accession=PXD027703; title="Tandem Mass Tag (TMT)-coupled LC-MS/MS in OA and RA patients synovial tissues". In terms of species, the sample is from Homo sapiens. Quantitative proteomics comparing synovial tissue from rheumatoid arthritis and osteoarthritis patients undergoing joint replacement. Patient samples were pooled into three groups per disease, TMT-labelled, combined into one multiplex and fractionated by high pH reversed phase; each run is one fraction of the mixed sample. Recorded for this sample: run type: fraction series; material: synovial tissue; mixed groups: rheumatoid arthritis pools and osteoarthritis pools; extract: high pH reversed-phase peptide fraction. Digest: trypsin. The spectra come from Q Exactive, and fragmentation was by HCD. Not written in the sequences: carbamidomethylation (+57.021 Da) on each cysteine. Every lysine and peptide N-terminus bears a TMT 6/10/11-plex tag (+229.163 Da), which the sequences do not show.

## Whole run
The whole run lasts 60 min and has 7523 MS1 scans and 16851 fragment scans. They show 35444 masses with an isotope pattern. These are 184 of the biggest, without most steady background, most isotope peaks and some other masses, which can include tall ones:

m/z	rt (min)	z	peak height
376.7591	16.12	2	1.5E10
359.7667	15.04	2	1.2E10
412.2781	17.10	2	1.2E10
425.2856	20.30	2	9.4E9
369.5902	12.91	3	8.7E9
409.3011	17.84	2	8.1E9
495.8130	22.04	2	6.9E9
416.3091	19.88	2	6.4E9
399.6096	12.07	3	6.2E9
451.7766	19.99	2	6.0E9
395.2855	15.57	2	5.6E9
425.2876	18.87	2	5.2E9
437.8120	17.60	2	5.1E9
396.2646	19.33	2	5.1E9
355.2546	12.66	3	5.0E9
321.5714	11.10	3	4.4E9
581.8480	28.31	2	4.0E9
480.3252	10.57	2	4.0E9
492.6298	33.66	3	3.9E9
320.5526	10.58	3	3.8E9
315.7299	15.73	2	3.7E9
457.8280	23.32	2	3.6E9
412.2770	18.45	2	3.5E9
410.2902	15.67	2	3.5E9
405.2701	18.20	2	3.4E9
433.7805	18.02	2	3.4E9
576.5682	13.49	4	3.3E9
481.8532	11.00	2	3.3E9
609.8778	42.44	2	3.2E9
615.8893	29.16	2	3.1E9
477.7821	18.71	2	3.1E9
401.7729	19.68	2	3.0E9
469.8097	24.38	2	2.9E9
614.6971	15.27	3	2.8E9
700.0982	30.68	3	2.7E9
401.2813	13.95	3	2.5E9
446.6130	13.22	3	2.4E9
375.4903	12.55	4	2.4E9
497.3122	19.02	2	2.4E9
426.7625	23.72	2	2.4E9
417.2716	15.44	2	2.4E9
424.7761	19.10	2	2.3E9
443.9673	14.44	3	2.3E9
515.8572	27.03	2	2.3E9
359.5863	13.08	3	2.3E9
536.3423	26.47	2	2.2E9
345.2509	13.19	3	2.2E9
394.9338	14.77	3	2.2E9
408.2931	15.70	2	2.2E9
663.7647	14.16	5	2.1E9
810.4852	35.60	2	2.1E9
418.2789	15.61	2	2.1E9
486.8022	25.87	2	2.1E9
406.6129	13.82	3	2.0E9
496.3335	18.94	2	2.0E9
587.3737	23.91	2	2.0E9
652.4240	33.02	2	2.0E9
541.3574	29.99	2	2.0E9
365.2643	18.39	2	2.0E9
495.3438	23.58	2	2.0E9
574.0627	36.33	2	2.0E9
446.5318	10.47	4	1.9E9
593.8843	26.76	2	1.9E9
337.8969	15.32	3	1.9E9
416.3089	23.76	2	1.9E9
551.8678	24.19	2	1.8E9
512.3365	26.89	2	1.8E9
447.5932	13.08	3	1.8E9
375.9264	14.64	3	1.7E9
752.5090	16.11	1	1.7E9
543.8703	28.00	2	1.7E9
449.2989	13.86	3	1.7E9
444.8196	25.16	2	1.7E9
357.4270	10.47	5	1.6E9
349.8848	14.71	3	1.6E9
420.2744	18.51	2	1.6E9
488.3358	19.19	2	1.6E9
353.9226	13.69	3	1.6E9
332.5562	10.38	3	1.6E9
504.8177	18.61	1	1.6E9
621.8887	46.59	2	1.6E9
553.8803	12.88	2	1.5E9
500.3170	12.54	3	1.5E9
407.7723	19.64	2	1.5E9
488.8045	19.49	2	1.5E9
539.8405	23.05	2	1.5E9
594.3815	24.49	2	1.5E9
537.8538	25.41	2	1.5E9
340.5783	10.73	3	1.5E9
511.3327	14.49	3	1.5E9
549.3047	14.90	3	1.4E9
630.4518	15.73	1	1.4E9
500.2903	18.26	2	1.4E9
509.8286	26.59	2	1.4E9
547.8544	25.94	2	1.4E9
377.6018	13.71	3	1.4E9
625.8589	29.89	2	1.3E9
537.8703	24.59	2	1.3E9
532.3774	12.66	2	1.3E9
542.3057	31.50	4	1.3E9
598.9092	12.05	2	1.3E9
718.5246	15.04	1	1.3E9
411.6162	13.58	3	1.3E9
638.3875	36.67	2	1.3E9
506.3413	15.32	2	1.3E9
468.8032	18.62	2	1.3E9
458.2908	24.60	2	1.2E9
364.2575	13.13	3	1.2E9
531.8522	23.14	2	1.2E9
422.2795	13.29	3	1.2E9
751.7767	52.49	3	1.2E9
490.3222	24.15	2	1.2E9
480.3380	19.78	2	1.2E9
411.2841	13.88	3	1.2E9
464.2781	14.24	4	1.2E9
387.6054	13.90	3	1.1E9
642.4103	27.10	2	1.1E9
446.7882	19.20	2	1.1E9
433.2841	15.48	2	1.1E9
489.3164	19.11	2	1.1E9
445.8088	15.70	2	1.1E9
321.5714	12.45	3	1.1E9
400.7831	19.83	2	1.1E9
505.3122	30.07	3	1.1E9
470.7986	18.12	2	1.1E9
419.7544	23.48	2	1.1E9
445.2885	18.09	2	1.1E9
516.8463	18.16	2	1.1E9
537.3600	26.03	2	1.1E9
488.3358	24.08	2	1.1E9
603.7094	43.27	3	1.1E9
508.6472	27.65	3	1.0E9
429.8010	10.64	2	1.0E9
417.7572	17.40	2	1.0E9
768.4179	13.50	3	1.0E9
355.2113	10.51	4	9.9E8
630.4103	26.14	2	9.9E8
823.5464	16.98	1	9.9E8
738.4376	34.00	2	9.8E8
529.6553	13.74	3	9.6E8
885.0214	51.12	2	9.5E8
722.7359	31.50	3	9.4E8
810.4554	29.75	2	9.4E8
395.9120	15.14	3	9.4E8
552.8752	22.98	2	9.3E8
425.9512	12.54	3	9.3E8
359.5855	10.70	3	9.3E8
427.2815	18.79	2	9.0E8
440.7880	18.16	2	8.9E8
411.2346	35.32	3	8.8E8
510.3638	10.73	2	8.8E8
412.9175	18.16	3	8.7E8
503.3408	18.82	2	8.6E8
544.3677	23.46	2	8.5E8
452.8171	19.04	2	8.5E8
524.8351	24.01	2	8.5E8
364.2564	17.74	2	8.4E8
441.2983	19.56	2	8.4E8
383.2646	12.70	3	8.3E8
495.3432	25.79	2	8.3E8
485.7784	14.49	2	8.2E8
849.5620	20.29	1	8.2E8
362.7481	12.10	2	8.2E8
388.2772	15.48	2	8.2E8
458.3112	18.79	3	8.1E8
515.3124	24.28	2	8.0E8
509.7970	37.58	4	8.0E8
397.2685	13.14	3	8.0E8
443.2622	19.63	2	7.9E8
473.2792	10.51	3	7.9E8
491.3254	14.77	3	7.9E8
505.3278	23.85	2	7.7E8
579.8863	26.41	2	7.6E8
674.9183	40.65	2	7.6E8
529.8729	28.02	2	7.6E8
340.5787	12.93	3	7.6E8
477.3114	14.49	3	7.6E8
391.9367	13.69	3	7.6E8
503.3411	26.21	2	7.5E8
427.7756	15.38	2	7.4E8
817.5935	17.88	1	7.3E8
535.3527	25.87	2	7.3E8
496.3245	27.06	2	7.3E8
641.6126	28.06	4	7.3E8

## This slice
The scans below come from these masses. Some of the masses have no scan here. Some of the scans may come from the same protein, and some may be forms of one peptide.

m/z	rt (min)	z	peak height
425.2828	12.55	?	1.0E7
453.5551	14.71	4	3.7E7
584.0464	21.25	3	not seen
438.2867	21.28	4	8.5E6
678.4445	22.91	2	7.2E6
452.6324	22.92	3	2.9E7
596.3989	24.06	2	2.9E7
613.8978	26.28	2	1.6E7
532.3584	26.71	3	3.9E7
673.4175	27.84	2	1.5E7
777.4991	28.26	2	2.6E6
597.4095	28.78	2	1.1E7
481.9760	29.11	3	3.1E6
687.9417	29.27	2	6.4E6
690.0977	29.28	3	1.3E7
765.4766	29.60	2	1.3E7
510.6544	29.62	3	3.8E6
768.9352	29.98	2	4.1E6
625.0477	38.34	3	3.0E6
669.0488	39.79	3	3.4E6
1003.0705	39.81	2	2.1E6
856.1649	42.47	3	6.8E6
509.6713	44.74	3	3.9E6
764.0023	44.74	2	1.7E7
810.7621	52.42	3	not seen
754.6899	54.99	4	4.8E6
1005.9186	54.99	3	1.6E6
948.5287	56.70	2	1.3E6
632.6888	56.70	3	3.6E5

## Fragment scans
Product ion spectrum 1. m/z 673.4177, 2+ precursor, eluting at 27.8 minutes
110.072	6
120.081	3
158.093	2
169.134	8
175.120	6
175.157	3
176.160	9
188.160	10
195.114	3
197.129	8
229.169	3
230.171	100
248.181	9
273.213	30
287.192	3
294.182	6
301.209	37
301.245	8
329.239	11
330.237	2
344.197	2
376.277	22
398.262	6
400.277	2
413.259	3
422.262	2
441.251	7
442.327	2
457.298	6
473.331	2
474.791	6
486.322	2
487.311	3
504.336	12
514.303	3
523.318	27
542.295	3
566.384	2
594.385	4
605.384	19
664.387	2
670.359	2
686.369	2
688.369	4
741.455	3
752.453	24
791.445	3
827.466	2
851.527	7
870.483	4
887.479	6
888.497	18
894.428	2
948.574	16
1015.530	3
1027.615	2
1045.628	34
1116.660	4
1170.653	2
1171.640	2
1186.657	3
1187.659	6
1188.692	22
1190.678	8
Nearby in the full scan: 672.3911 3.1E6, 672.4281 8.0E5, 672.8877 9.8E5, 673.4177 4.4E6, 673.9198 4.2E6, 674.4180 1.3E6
Peaks accounted for: 376.277 is y1; 504.336 is y2; 605.384 is y3; 752.453 is y4; 851.527 is y5; 948.574 is y6; 474.791 is y6(2+); 1045.628 is y7; 523.318 is y7(2+); 301.209 is b1; 398.262 is b2; 594.385 is b4; 741.455 is b5; 486.322 is y2-18; 487.311 is y2-17; 1027.615 is y7-18; 273.213 is a1; 566.384 is a4; 169.134 is internal-PV-28; 195.114 is internal-PP; 197.129 is internal-PV; 294.182 is internal-PPV; 344.197 is internal-PVF; 441.251 is internal-PPVF; 542.295 is internal-PPVFT; 670.359 is internal-PPVFTQ; 120.081 is imm F; 230.171 is whole tag
Match: APPVFTQK - 99%

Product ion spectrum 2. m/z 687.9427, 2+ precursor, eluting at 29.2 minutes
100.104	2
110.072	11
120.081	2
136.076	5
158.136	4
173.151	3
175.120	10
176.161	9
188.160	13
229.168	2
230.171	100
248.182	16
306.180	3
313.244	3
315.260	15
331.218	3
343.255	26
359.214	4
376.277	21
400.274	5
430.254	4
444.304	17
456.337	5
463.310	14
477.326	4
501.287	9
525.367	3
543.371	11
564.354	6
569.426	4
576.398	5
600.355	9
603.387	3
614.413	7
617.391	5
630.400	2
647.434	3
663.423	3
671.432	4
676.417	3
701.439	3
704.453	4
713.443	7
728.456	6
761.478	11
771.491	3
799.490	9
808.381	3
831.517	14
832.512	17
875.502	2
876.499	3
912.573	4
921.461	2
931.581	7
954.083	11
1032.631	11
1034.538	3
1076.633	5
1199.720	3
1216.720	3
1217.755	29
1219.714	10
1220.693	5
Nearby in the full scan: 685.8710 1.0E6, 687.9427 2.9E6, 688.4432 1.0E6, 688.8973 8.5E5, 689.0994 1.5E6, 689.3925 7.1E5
Peaks accounted for: 376.277 is y1; 463.310 is y2; 576.398 is y3; 647.434 is y4; 704.453 is y5; 761.478 is y6; 832.512 is y7; 931.581 is y8; 1032.631 is y9; 343.255 is b1; 444.304 is b2; 543.371 is b3; 614.413 is b4; 671.432 is b5; 728.456 is b6; 799.490 is b7; 912.573 is b8; 630.400 is y4-17; 525.367 is b3-18; 315.260 is a1; 771.491 is a7; 230.171 is whole tag
Match: LTVAGGAISK - 99%

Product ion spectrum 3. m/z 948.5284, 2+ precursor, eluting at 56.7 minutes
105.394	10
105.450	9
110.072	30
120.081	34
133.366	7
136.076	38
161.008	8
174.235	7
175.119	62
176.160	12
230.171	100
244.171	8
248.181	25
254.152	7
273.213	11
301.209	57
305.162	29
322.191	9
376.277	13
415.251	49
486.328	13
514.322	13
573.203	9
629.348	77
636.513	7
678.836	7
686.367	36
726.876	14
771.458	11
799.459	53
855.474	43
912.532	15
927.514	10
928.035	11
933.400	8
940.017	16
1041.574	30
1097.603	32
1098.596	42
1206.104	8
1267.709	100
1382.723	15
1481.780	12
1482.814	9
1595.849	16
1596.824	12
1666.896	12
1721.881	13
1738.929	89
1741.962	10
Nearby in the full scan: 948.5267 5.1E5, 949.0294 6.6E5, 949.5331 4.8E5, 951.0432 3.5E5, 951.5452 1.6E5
Peaks accounted for: 175.119 is y1; 322.191 is y2; 855.474 is y7; 1097.603 is y9; 1267.709 is y11; 1382.723 is y12; 1595.849 is y14; 301.209 is b1; 415.251 is b2; 514.322 is b3; 629.348 is b4; 686.367 is b5; 799.459 is b6; 912.532 is b7; 1041.574 is b8; 1098.596 is b9; 305.162 is y2-17; 273.213 is a1; 486.328 is a3; 771.458 is a6; 940.017 is prec-17(2+); 120.081 is imm F; 136.076 is imm Y; 230.171 is whole tag
Match: ANVDGLLEGLTYVFR - 99%

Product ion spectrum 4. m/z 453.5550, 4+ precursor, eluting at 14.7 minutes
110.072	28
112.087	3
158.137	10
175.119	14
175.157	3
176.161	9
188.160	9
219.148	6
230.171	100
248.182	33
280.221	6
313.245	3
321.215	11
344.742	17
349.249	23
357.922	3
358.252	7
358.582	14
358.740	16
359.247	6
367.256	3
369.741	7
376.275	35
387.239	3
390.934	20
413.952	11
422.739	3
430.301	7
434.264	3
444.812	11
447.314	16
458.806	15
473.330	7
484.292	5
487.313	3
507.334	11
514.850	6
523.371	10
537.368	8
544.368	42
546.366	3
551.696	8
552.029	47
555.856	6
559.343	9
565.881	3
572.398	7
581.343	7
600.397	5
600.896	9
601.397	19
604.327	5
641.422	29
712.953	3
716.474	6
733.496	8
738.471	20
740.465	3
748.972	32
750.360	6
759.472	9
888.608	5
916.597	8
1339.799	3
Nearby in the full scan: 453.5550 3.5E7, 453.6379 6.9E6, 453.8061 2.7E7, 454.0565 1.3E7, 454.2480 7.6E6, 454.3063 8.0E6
Peaks accounted for: 376.275 is y1; 447.314 is y2; 544.368 is y3; 641.422 is y4; 321.215 is y4(2+); 738.471 is y5; 369.741 is y5(2+); 716.474 is b2; 358.740 is b2(2+); 537.368 is b3(2+); 358.582 is b3(3+); 390.934 is b4(3+); 359.247 is y1-17; 230.171 is whole tag
Match: KEKPPPAK - 99%

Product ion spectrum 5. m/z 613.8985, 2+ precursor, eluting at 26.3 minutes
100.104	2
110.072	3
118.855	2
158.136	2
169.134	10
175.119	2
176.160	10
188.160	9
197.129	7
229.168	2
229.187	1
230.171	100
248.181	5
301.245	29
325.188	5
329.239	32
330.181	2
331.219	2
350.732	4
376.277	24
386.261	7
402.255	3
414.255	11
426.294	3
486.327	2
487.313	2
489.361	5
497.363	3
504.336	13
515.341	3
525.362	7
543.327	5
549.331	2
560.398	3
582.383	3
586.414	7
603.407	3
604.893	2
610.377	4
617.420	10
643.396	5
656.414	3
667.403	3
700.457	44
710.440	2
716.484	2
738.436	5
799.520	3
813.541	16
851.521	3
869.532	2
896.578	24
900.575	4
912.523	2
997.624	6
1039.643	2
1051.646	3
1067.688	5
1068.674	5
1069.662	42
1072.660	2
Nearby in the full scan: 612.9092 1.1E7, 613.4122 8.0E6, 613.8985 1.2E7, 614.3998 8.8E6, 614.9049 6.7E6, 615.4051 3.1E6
Peaks accounted for: 376.277 is y1; 489.361 is y2; 560.398 is y3; 617.420 is y4; 716.484 is y5; 813.541 is y6; 900.575 is y7; 414.255 is b2; 610.377 is b4; 667.403 is b5; 738.436 is b6; 851.521 is b7; 386.261 is a2; 582.383 is a4; 710.440 is a6; 604.893 is prec-18(2+); 230.171 is whole tag
Match: PSPVGALK - 98%

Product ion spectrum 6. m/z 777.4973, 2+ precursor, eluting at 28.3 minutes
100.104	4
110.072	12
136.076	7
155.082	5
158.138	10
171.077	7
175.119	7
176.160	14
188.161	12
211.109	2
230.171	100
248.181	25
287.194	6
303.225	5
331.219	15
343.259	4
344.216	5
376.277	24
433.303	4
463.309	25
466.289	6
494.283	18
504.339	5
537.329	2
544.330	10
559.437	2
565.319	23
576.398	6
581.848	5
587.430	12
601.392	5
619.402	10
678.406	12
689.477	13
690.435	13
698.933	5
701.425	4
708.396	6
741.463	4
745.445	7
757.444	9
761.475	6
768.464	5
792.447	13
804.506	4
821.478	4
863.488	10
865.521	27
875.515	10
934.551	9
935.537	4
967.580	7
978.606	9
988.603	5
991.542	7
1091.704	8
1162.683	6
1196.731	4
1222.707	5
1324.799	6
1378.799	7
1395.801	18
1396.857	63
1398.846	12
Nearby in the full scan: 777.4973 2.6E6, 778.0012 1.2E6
Peaks accounted for: 376.277 is y1; 463.309 is y2; 576.398 is y3; 689.477 is y4; 804.506 is y5; 587.430 is b1; 865.521 is b3; 978.606 is b4; 559.437 is a1; 136.076 is imm Y; 230.171 is whole tag
Match: KYDIISK - 99%

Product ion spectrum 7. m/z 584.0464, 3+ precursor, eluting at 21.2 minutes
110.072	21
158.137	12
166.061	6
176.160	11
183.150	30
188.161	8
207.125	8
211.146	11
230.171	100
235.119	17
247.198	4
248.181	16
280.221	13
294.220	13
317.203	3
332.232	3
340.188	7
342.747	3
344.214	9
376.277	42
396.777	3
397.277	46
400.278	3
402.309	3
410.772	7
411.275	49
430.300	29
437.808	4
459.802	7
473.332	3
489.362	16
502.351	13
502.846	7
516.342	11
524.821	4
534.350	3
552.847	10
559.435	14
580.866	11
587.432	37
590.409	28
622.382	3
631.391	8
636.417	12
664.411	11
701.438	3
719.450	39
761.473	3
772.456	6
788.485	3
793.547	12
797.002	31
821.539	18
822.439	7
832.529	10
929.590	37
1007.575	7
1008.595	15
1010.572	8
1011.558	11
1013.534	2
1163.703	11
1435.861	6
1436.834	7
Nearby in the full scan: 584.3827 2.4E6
Peaks accounted for: 376.277 is y1; 489.362 is y2; 590.409 is y3; 719.450 is y4; 832.529 is y5; 929.590 is y6; 1163.703 is y8; 587.432 is b1; 294.220 is b1(2+); 342.747 is b2(2+); 821.539 is b3; 411.275 is b3(2+); 459.802 is b4(2+); 516.342 is b5(2+); 580.866 is b6(2+); 631.391 is b7(2+); 701.438 is y4-18; 524.821 is y7-18(2+); 622.382 is b7-18(2+); 559.435 is a1; 793.547 is a3; 183.150 is internal-PI-28; 207.125 is internal-PH-28; 211.146 is internal-PI; 235.119 is internal-PH; 340.188 is internal-PIE; 110.072 is imm H; 230.171 is whole tag
Match: KPHPIETLK - 99%

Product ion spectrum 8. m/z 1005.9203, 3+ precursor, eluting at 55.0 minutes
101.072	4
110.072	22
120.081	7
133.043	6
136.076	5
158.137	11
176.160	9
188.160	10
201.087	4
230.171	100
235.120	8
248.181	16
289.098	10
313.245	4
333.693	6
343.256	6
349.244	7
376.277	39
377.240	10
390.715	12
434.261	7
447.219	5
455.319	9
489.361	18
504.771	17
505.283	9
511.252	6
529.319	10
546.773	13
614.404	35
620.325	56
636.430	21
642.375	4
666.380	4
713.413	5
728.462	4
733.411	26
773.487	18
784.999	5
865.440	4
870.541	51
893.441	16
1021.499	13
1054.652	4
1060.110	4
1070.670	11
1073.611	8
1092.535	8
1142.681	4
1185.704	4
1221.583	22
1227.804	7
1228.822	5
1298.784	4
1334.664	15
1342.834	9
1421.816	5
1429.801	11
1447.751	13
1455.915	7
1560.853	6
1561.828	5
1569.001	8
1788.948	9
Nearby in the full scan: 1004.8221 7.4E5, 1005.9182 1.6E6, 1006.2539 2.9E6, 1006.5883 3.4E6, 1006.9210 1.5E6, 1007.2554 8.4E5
Peaks accounted for: 376.277 is y1; 489.361 is y2; 636.430 is y3; 773.487 is y4; 870.541 is y5; 1227.804 is y6; 614.404 is y6(2+); 1342.834 is y7; 1455.915 is y8; 728.462 is y8(2+); 1569.001 is y9; 784.999 is y9(2+); 377.240 is b1; 434.261 is b2; 620.325 is b4; 733.411 is b5; 893.441 is b6; 1021.499 is b7; 1092.535 is b8; 1221.583 is b9; 1334.664 is b10; 1447.751 is b11; 1788.948 is b14; 1073.611 is b15(2+); 349.244 is a1; 201.087 is internal-AE; 235.120 is internal-PH; 289.098 is internal-CQ; 455.319 is internal-KP; 101.072 is imm Q; 110.072 is imm H; 120.081 is imm F; 133.043 is imm C(cam); 230.171 is whole tag
Match: FGADICQAELIIIDKPHFIK - 99%

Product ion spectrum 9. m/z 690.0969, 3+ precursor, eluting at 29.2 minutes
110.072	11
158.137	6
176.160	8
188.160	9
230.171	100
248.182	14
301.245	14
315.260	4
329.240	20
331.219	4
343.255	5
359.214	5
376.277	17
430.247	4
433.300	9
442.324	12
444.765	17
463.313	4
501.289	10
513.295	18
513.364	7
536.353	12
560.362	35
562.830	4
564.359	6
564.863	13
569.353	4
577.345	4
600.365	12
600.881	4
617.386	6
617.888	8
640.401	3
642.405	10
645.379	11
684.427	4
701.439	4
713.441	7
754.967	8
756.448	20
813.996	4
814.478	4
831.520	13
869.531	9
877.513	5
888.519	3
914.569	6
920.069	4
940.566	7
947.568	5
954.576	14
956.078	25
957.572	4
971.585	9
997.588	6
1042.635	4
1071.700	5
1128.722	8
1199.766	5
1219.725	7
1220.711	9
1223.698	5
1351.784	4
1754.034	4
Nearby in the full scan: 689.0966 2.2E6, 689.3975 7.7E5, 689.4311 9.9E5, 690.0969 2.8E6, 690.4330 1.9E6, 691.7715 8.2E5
Peaks accounted for: 376.277 is y1; 463.313 is y2; 560.362 is y3; 1071.700 is y6; 536.353 is y6(2+); 1128.722 is y7; 564.863 is y7(2+); 1199.766 is y8; 329.240 is b1; 442.324 is b2; 513.364 is b3; 642.405 is b4; 756.448 is b5; 869.531 is b6; 940.566 is b7; 997.588 is b8; 754.967 is b11(2+); 301.245 is a1; 684.427 is prec-17(3+); 230.171 is whole tag
Match: VLAENLAGPGKPSK - 99%

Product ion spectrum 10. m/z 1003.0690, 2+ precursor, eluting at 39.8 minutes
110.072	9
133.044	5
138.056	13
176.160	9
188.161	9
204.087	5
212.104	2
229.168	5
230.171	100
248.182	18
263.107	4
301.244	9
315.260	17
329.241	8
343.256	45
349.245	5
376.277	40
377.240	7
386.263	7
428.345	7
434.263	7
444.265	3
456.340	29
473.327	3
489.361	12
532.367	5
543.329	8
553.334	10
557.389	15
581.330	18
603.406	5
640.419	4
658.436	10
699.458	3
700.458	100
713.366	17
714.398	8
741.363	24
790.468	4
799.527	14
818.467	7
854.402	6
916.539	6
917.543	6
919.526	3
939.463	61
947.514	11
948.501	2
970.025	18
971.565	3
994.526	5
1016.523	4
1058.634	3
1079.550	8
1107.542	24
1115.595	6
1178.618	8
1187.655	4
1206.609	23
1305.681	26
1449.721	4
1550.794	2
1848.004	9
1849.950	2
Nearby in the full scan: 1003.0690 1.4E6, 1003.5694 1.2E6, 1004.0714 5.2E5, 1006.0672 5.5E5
Peaks accounted for: 376.277 is y1; 489.361 is y2; 603.406 is y3; 700.458 is y4; 799.527 is y5; 1058.634 is y7; 343.256 is b1; 456.340 is b2; 557.389 is b3; 658.436 is b4; 818.467 is b5; 947.514 is b6; 1107.542 is b7; 1206.609 is b8; 1305.681 is b9; 315.260 is a1; 428.345 is a2; 790.468 is a5; 1079.550 is a7; 1178.618 is a8; 212.104 is internal-PN; 133.044 is imm C(cam); 230.171 is whole tag
Match: LITTCECVVPNLK - 99%

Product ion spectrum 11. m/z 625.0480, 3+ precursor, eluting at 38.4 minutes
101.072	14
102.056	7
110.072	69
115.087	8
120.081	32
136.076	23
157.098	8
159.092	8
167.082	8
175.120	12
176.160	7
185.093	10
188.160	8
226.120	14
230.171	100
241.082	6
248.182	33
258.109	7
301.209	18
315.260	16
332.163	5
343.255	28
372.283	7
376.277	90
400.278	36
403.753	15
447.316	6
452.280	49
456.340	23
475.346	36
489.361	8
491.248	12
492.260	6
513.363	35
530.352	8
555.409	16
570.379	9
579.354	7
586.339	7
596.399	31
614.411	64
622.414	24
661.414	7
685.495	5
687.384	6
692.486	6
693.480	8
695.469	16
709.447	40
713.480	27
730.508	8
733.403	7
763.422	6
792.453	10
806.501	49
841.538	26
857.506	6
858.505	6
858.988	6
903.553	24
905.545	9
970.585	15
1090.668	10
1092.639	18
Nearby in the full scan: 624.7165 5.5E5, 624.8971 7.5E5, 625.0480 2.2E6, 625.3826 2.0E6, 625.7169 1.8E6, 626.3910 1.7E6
Peaks accounted for: 376.277 is y1; 475.346 is y2; 622.414 is y3; 709.447 is y4; 806.501 is y5; 403.753 is y5(2+); 903.553 is y6; 452.280 is y6(2+); 301.209 is b1; 400.278 is b2; 513.363 is b3; 614.411 is b4; 713.480 is b5; 841.538 is b6; 970.585 is b7; 596.399 is b4-18; 695.469 is b5-18; 372.283 is a2; 157.098 is internal-PS-28; 167.082 is internal-PS-18; 185.093 is internal-PS; 258.109 is internal-QE; 332.163 is internal-PSF; 101.072 is imm Q; 102.056 is imm E; 120.081 is imm F; 230.171 is whole tag
Match: AVLTVQEPPSFVK - 99%

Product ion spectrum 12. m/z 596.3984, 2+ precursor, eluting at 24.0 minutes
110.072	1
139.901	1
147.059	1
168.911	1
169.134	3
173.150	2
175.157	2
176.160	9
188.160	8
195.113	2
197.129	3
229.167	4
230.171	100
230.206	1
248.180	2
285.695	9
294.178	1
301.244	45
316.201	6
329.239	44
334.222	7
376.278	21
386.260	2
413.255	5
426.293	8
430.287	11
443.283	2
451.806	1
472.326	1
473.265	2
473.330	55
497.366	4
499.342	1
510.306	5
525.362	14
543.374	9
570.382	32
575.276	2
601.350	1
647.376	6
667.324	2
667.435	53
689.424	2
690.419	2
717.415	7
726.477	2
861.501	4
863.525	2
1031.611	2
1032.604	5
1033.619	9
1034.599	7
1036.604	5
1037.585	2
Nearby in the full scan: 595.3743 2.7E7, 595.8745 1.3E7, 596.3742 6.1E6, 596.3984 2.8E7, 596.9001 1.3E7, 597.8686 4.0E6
Peaks accounted for: 376.278 is y1; 473.330 is y2; 570.382 is y3; 667.435 is y4; 334.222 is y4(2+); 329.239 is b1; 426.293 is b2; 525.362 is b3; 301.244 is a1; 497.366 is a3; 169.134 is internal-PV-28; 195.113 is internal-PP; 197.129 is internal-PV; 230.171 is whole tag
Match: VPVPPPK - 98%

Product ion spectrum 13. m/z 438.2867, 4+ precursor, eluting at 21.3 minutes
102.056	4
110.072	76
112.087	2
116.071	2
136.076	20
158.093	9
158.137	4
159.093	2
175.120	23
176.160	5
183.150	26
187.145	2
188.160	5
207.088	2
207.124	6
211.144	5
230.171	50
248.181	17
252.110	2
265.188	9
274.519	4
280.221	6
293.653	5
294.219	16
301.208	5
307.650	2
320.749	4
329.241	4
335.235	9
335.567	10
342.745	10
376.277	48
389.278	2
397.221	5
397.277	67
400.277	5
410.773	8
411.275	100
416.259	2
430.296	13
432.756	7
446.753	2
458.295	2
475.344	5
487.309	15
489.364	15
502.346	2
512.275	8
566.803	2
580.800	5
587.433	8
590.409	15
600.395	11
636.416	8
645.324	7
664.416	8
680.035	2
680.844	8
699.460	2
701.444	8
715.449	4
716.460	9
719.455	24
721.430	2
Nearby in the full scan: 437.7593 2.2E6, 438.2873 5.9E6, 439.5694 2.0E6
Same neutral mass as scan 7, at another charge and at about the same time. Recurring here: that scan's b1, b1(2+), b2(2+), b3(2+), y1, y2, y3 and y4.
Peaks accounted for: 376.277 is y1; 489.364 is y2; 590.409 is y3; 719.455 is y4; 587.433 is b1; 294.219 is b1(2+); 342.745 is b2(2+); 411.275 is b3(2+); 274.519 is b3(3+); 701.444 is y4-18; 183.150 is internal-PI-28; 211.144 is internal-PI; 102.056 is imm E; 110.072 is imm H; 230.171 is whole tag
Match: KPHPIETLK - 99%

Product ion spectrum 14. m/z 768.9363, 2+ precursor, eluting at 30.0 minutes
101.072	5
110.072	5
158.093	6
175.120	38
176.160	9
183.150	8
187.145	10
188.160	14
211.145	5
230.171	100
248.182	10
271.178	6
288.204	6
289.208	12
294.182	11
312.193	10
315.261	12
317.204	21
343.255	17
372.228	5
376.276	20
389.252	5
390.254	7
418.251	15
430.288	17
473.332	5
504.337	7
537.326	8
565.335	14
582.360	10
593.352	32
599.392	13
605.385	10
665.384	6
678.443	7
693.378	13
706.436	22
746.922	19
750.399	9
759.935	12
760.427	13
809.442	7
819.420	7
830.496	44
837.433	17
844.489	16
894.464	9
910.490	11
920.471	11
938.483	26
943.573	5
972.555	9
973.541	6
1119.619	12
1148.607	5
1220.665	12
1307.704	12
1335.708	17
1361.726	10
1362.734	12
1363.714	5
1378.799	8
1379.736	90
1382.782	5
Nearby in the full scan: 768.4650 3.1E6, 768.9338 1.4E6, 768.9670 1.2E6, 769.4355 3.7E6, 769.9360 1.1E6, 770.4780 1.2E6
Peaks accounted for: 175.120 is y1; 288.204 is y2; 389.252 is y3; 599.392 is y5; 844.489 is y8; 972.555 is y9; 1119.619 is y10; 1220.665 is y11; 317.204 is b1; 418.251 is b2; 693.378 is b4; 750.399 is b5; 837.433 is b6; 938.483 is b7; 1148.607 is b9; 158.093 is y1-17; 271.178 is y2-17; 372.228 is y3-17; 582.360 is y5-17; 819.420 is b6-18; 920.471 is b7-18; 289.208 is a1; 390.254 is a2; 537.326 is a3; 665.384 is a4; 809.442 is a6; 910.490 is a7; 759.935 is prec-18(2+); 760.427 is prec-17(2+); 294.182 is internal-TPL-18; 312.193 is internal-TPL; 101.072 is imm Q; 230.171 is whole tag
Match: STFQGSTPLTIR - 99%

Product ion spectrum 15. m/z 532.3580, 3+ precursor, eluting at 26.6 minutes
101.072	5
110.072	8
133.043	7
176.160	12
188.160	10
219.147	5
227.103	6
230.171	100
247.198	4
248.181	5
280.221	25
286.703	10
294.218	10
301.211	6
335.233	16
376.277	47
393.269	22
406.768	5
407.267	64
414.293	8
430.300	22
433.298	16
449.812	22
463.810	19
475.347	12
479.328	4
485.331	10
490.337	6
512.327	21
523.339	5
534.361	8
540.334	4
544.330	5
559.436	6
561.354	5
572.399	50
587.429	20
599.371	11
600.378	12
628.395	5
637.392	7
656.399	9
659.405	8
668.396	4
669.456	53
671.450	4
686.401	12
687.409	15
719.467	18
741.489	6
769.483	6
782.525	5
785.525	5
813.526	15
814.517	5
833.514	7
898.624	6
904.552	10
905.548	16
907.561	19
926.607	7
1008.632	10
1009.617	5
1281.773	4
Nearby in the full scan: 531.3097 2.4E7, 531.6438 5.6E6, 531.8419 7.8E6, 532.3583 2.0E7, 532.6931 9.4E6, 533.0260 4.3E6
Peaks accounted for: 376.277 is y1; 475.347 is y2; 572.399 is y3; 286.703 is y3(2+); 669.456 is y4; 335.233 is y4(2+); 1008.632 is y7; 587.429 is b1; 294.218 is b1(2+); 813.526 is b3; 407.267 is b3(2+); 926.607 is b4; 463.810 is b4(2+); 559.436 is a1; 785.525 is a3; 227.103 is internal-PE; 230.171 is whole tag
Match: KPELPPVK - 99%

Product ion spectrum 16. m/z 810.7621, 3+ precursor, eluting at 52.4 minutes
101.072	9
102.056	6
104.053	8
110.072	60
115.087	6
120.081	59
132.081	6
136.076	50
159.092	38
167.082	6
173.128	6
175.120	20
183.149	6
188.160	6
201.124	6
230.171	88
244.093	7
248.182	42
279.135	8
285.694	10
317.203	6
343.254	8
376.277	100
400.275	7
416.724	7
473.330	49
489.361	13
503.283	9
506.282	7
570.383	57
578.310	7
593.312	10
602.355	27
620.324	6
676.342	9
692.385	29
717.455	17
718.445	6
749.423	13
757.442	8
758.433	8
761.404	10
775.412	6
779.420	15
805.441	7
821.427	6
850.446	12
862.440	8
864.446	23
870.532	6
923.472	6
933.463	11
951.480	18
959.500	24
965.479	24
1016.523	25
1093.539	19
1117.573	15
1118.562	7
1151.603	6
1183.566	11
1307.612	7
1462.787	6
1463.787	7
Peaks accounted for: 376.277 is y1; 473.330 is y2; 570.383 is y3; 285.694 is y3(2+); 717.455 is y4; 1463.787 is y10; 506.282 is b2; 593.312 is b3; 692.385 is b4; 779.420 is b5; 850.446 is b6; 965.479 is b7; 1093.539 is b8; 761.404 is b5-18; 1307.612 is b10-18; 173.128 is internal-LS-28; 201.124 is internal-LS; 244.093 is internal-DQ; 101.072 is imm Q; 102.056 is imm E; 104.053 is imm M; 120.081 is imm F; 159.092 is imm W; 230.171 is whole tag
Match: FESVSADQMTLSWFPPK isolated at M+2 - 99%

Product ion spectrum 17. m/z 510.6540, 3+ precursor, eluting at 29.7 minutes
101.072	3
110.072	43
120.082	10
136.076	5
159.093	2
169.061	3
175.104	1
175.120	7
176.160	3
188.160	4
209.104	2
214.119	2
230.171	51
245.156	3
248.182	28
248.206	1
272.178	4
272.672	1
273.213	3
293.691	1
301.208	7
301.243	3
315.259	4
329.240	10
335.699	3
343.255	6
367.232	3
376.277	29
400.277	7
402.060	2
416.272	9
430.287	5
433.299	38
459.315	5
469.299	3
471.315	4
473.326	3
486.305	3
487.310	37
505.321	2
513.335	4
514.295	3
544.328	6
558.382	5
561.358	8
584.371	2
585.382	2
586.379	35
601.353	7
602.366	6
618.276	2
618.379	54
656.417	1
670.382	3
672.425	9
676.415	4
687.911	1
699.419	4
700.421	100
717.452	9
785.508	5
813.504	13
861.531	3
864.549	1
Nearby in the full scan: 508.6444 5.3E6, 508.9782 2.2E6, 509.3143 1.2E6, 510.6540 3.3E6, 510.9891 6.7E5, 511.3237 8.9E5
Peaks accounted for: 376.277 is y1; 433.299 is y2; 561.358 is y3; 618.379 is y4; 717.452 is y5; 329.240 is b1; 416.272 is b2; 487.310 is b3; 586.379 is b4; 700.421 is b5; 813.504 is b6; 544.328 is y3-17; 272.672 is y3-17(2+); 469.299 is b3-18; 301.243 is a1; 459.315 is a3; 558.382 is a4; 672.425 is a5; 785.508 is a6; 214.119 is internal-VN; 101.072 is imm Q; 230.171 is whole tag
Match: VSAVNIVGQGK - 99%

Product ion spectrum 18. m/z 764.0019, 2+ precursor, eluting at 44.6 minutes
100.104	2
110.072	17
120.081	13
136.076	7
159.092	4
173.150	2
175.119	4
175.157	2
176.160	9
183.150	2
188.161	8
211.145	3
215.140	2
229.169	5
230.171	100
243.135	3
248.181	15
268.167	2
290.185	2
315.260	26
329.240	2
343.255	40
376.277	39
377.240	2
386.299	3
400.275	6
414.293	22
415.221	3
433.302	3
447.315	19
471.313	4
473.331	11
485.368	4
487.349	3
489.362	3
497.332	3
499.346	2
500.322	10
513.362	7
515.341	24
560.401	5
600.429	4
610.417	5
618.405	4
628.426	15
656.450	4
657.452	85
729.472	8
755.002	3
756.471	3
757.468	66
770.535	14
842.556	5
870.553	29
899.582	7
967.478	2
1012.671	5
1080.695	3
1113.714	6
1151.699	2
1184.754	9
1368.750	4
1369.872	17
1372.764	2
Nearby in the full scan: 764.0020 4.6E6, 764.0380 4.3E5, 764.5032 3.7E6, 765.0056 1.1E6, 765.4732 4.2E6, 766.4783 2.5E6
Peaks accounted for: 376.277 is y1; 447.315 is y2; 560.401 is y3; 657.452 is y4; 770.535 is y5; 899.582 is y6; 1012.671 is y7; 1113.714 is y8; 1184.754 is y9; 343.255 is b1; 414.293 is b2; 515.341 is b3; 628.426 is b4; 757.468 is b5; 870.553 is b6; 1080.695 is b8; 497.332 is b3-18; 610.417 is b4-18; 315.260 is a1; 386.299 is a2; 487.349 is a3; 600.429 is a4; 729.472 is a5; 842.556 is a6; 755.002 is prec-18(2+); 183.150 is internal-IP-28; 211.145 is internal-IP; 215.140 is internal-TL; 243.135 is internal-LE; 415.221 is internal-ATLE; 230.171 is whole tag
Match: IATLEIPLAK - 99%

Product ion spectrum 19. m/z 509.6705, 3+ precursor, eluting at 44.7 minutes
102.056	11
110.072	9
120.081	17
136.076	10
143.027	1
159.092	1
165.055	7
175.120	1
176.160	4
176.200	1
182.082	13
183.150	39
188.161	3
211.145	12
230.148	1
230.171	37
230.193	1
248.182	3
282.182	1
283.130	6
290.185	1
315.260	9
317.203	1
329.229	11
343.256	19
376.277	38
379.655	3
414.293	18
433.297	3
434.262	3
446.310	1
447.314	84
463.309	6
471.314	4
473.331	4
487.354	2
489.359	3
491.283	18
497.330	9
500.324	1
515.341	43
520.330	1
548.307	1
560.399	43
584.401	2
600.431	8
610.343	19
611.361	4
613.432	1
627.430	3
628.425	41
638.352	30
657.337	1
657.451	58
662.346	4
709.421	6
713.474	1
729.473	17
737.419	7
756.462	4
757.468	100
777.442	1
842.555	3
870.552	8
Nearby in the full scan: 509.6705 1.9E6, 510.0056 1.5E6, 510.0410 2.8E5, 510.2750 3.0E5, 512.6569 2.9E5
The same neutral mass as scan 18, at another charge and at about the same time. The peaks in common include that scan's b3, b4, b5, b6, y1, y2, y3 and y4.
Peaks accounted for: 376.277 is y1; 447.314 is y2; 560.399 is y3; 657.451 is y4; 329.229 is y4(2+); 343.256 is b1; 414.293 is b2; 515.341 is b3; 628.425 is b4; 757.468 is b5; 870.552 is b6; 497.330 is b3-18; 315.260 is a1; 600.431 is a4; 729.473 is a5; 842.555 is a6; 183.150 is internal-IP-28; 211.145 is internal-IP; 282.182 is internal-PLA; 102.056 is imm E; 230.171 is whole tag
Match: IATLEIPLAK - 99%

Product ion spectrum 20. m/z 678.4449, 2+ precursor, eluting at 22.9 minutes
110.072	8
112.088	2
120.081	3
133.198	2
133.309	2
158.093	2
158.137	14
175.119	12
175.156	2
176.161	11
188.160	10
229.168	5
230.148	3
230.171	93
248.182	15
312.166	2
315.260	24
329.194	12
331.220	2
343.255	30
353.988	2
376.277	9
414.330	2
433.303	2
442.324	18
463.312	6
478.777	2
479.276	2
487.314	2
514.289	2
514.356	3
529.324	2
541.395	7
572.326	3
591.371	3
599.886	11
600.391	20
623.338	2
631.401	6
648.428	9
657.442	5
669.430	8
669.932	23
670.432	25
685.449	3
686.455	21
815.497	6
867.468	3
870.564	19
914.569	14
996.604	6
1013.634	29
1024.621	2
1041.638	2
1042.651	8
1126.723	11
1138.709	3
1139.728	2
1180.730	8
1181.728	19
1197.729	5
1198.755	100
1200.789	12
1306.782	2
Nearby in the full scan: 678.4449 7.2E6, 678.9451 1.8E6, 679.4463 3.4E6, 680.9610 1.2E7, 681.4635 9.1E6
Peaks accounted for: 175.119 is y1; 329.194 is y3; 686.455 is y4; 815.497 is y5; 914.569 is y6; 1013.634 is y7; 343.255 is b1; 442.324 is b2; 541.395 is b3; 670.432 is b4; 514.356 is b5(2+); 158.093 is y1-17; 312.166 is y3-17; 996.604 is y7-17; 315.260 is a1; 414.330 is a2; 669.932 is prec-17(2+); 685.449 is internal-VVEK; 112.088 is imm R-17; 230.171 is whole tag
Match: IVVEKPGR - 99%

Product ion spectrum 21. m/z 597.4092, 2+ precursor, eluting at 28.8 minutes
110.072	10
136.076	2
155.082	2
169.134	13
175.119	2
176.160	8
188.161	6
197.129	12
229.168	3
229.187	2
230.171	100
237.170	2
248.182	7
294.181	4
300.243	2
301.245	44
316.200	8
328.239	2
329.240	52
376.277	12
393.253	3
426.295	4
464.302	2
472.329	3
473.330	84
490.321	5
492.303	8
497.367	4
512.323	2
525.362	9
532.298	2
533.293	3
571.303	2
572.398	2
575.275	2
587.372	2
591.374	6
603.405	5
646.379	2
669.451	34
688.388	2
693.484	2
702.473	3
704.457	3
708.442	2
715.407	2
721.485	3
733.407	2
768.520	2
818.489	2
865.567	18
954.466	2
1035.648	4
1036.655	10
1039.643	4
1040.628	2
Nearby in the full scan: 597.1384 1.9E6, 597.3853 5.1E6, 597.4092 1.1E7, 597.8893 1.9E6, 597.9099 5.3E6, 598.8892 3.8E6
Peaks accounted for: 376.277 is y1; 473.330 is y2; 572.398 is y3; 669.451 is y4; 768.520 is y5; 865.567 is y6; 329.240 is b1; 426.295 is b2; 525.362 is b3; 721.485 is b5; 301.245 is a1; 497.367 is a3; 693.484 is a5; 169.134 is internal-PV-28; 197.129 is internal-PV; 294.181 is internal-PVP; 393.253 is internal-PVPV; 230.171 is whole tag
Match: VPVPVPK - 99%

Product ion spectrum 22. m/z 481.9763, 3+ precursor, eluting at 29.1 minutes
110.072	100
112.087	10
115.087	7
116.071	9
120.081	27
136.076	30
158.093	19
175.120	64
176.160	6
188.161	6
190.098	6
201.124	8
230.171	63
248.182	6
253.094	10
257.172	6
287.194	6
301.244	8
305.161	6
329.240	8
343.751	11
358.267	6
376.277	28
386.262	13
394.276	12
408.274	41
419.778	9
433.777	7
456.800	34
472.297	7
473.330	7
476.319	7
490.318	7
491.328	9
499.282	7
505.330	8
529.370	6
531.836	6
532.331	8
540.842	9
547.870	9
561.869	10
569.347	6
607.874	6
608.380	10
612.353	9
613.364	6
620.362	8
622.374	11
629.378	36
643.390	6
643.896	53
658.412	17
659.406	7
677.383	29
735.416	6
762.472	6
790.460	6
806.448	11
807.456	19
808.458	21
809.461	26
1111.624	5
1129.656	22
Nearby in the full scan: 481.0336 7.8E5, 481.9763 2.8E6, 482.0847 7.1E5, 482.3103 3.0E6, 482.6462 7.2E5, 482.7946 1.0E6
Peaks accounted for: 175.120 is y1; 629.378 is y5; 329.240 is b1; 343.751 is b2(2+); 408.274 is b3(2+); 456.800 is b4(2+); 505.330 is b5(2+); 561.869 is b6(2+); 158.093 is y1-17; 305.161 is y2-17; 612.353 is y5-17; 301.244 is a1; 112.087 is imm R-17; 120.081 is imm F; 230.171 is whole tag
Match: VKEPPIFR - 99%

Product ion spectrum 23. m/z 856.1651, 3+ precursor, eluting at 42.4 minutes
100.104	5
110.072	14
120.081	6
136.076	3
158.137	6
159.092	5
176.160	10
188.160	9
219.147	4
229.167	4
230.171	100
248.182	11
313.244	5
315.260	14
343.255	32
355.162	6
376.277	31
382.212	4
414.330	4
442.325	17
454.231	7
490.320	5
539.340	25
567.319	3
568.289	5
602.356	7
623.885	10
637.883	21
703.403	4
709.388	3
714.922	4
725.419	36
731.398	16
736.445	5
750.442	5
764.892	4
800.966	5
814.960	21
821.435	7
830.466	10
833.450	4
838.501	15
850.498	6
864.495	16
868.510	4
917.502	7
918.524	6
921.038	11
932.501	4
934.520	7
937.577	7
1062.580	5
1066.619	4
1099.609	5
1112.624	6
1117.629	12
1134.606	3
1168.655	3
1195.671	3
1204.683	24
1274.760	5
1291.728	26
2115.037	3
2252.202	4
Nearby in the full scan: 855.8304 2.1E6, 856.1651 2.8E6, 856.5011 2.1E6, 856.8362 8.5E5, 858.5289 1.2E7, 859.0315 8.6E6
Peaks accounted for: 376.277 is y1; 539.340 is y2; 725.419 is y3; 838.501 is y4; 937.577 is y5; 1066.619 is y6; 1291.728 is y9; 868.510 is y11(2+); 1062.580 is y14(2+); 343.255 is b1; 442.325 is b2; 602.356 is b3; 731.398 is b4; 830.466 is b5; 917.502 is b6; 1274.760 is b7; 637.883 is b7(2+); 714.922 is b9(2+); 750.442 is b10(2+); 814.960 is b11(2+); 864.495 is b12(2+); 921.038 is b13(2+); 315.260 is a1; 414.330 is a2; 703.403 is a4; 355.162 is internal-PGAE; 454.231 is internal-PGAEV; 567.319 is internal-PGAEVI; 136.076 is imm Y; 159.092 is imm W; 230.171 is whole tag
Match: LVCEVSKPGAEVIWYK isolated at M+1 - 99%

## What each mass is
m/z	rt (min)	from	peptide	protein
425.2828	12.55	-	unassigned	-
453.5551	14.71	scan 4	KEKPPPAK	TTN
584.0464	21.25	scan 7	KPHPIETLK	TTN
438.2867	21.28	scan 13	KPHPIETLK	TTN
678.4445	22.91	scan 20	IVVEKPGR	TTN
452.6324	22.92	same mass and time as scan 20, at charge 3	IVVEKPGR	TTN
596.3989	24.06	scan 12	VPVPPPK	TTN
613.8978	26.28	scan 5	PSPVGALK	TTN (or a close relative)
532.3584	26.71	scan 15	KPELPPVK	TTN
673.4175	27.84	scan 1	APPVFTQK	TTN
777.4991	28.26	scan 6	KYDIISK	TTN
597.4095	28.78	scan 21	VPVPVPK	TTN
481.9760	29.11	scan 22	VKEPPIFR	TTN
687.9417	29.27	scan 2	LTVAGGAISK	TTN
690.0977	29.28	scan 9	VLAENLAGPGKPSK	TTN
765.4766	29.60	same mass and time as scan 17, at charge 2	VSAVNIVGQGK	TTN
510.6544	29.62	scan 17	VSAVNIVGQGK	TTN
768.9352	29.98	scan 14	STFQGSTPLTIR	TTN
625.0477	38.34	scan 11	AVLTVQEPPSFVK	TTN
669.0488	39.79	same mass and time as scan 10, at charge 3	LITTCECVVPNLK	TTN
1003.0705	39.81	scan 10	LITTCECVVPNLK	TTN
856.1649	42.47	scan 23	LVCEVSKPGAEVIWYK isolated at M+1	TTN
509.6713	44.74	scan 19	IATLEIPLAK	TTN
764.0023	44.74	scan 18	IATLEIPLAK	TTN
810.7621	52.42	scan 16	FESVSADQMTLSWFPPK isolated at M+2	TTN
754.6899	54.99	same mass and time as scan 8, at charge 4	FGADICQAELIIIDKPHFIK	TTN
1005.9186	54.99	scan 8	FGADICQAELIIIDKPHFIK	TTN
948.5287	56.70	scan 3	ANVDGLLEGLTYVFR	TTN
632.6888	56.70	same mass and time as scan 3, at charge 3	ANVDGLLEGLTYVFR	TTN

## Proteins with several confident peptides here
- Scans 1, 2, 3, 4, 5, 6, 7, 8, 9, 10, 11, 12, 13, 14, 15, 16, 17, 18, 19, 20, 21, 22 and 23: 21 peptides of Titin (TTN, Q8WZ42). These scans cover residues 2615-2624, 4556-4575, 4625-4634, 5154-5165, 6812-6824, 7383-7398, 8322-8329, 8331-8339, 10923-10930, 10944-10950, 11465-11471, 11640-11647, 12177-12184, 13345-13351, 13409-13424, 14884-14897, 15888-15902, 16687-16699, 17153-17169 and 17718-17728 of its 34350 residues. 1 of the peptides could also come from a close relative.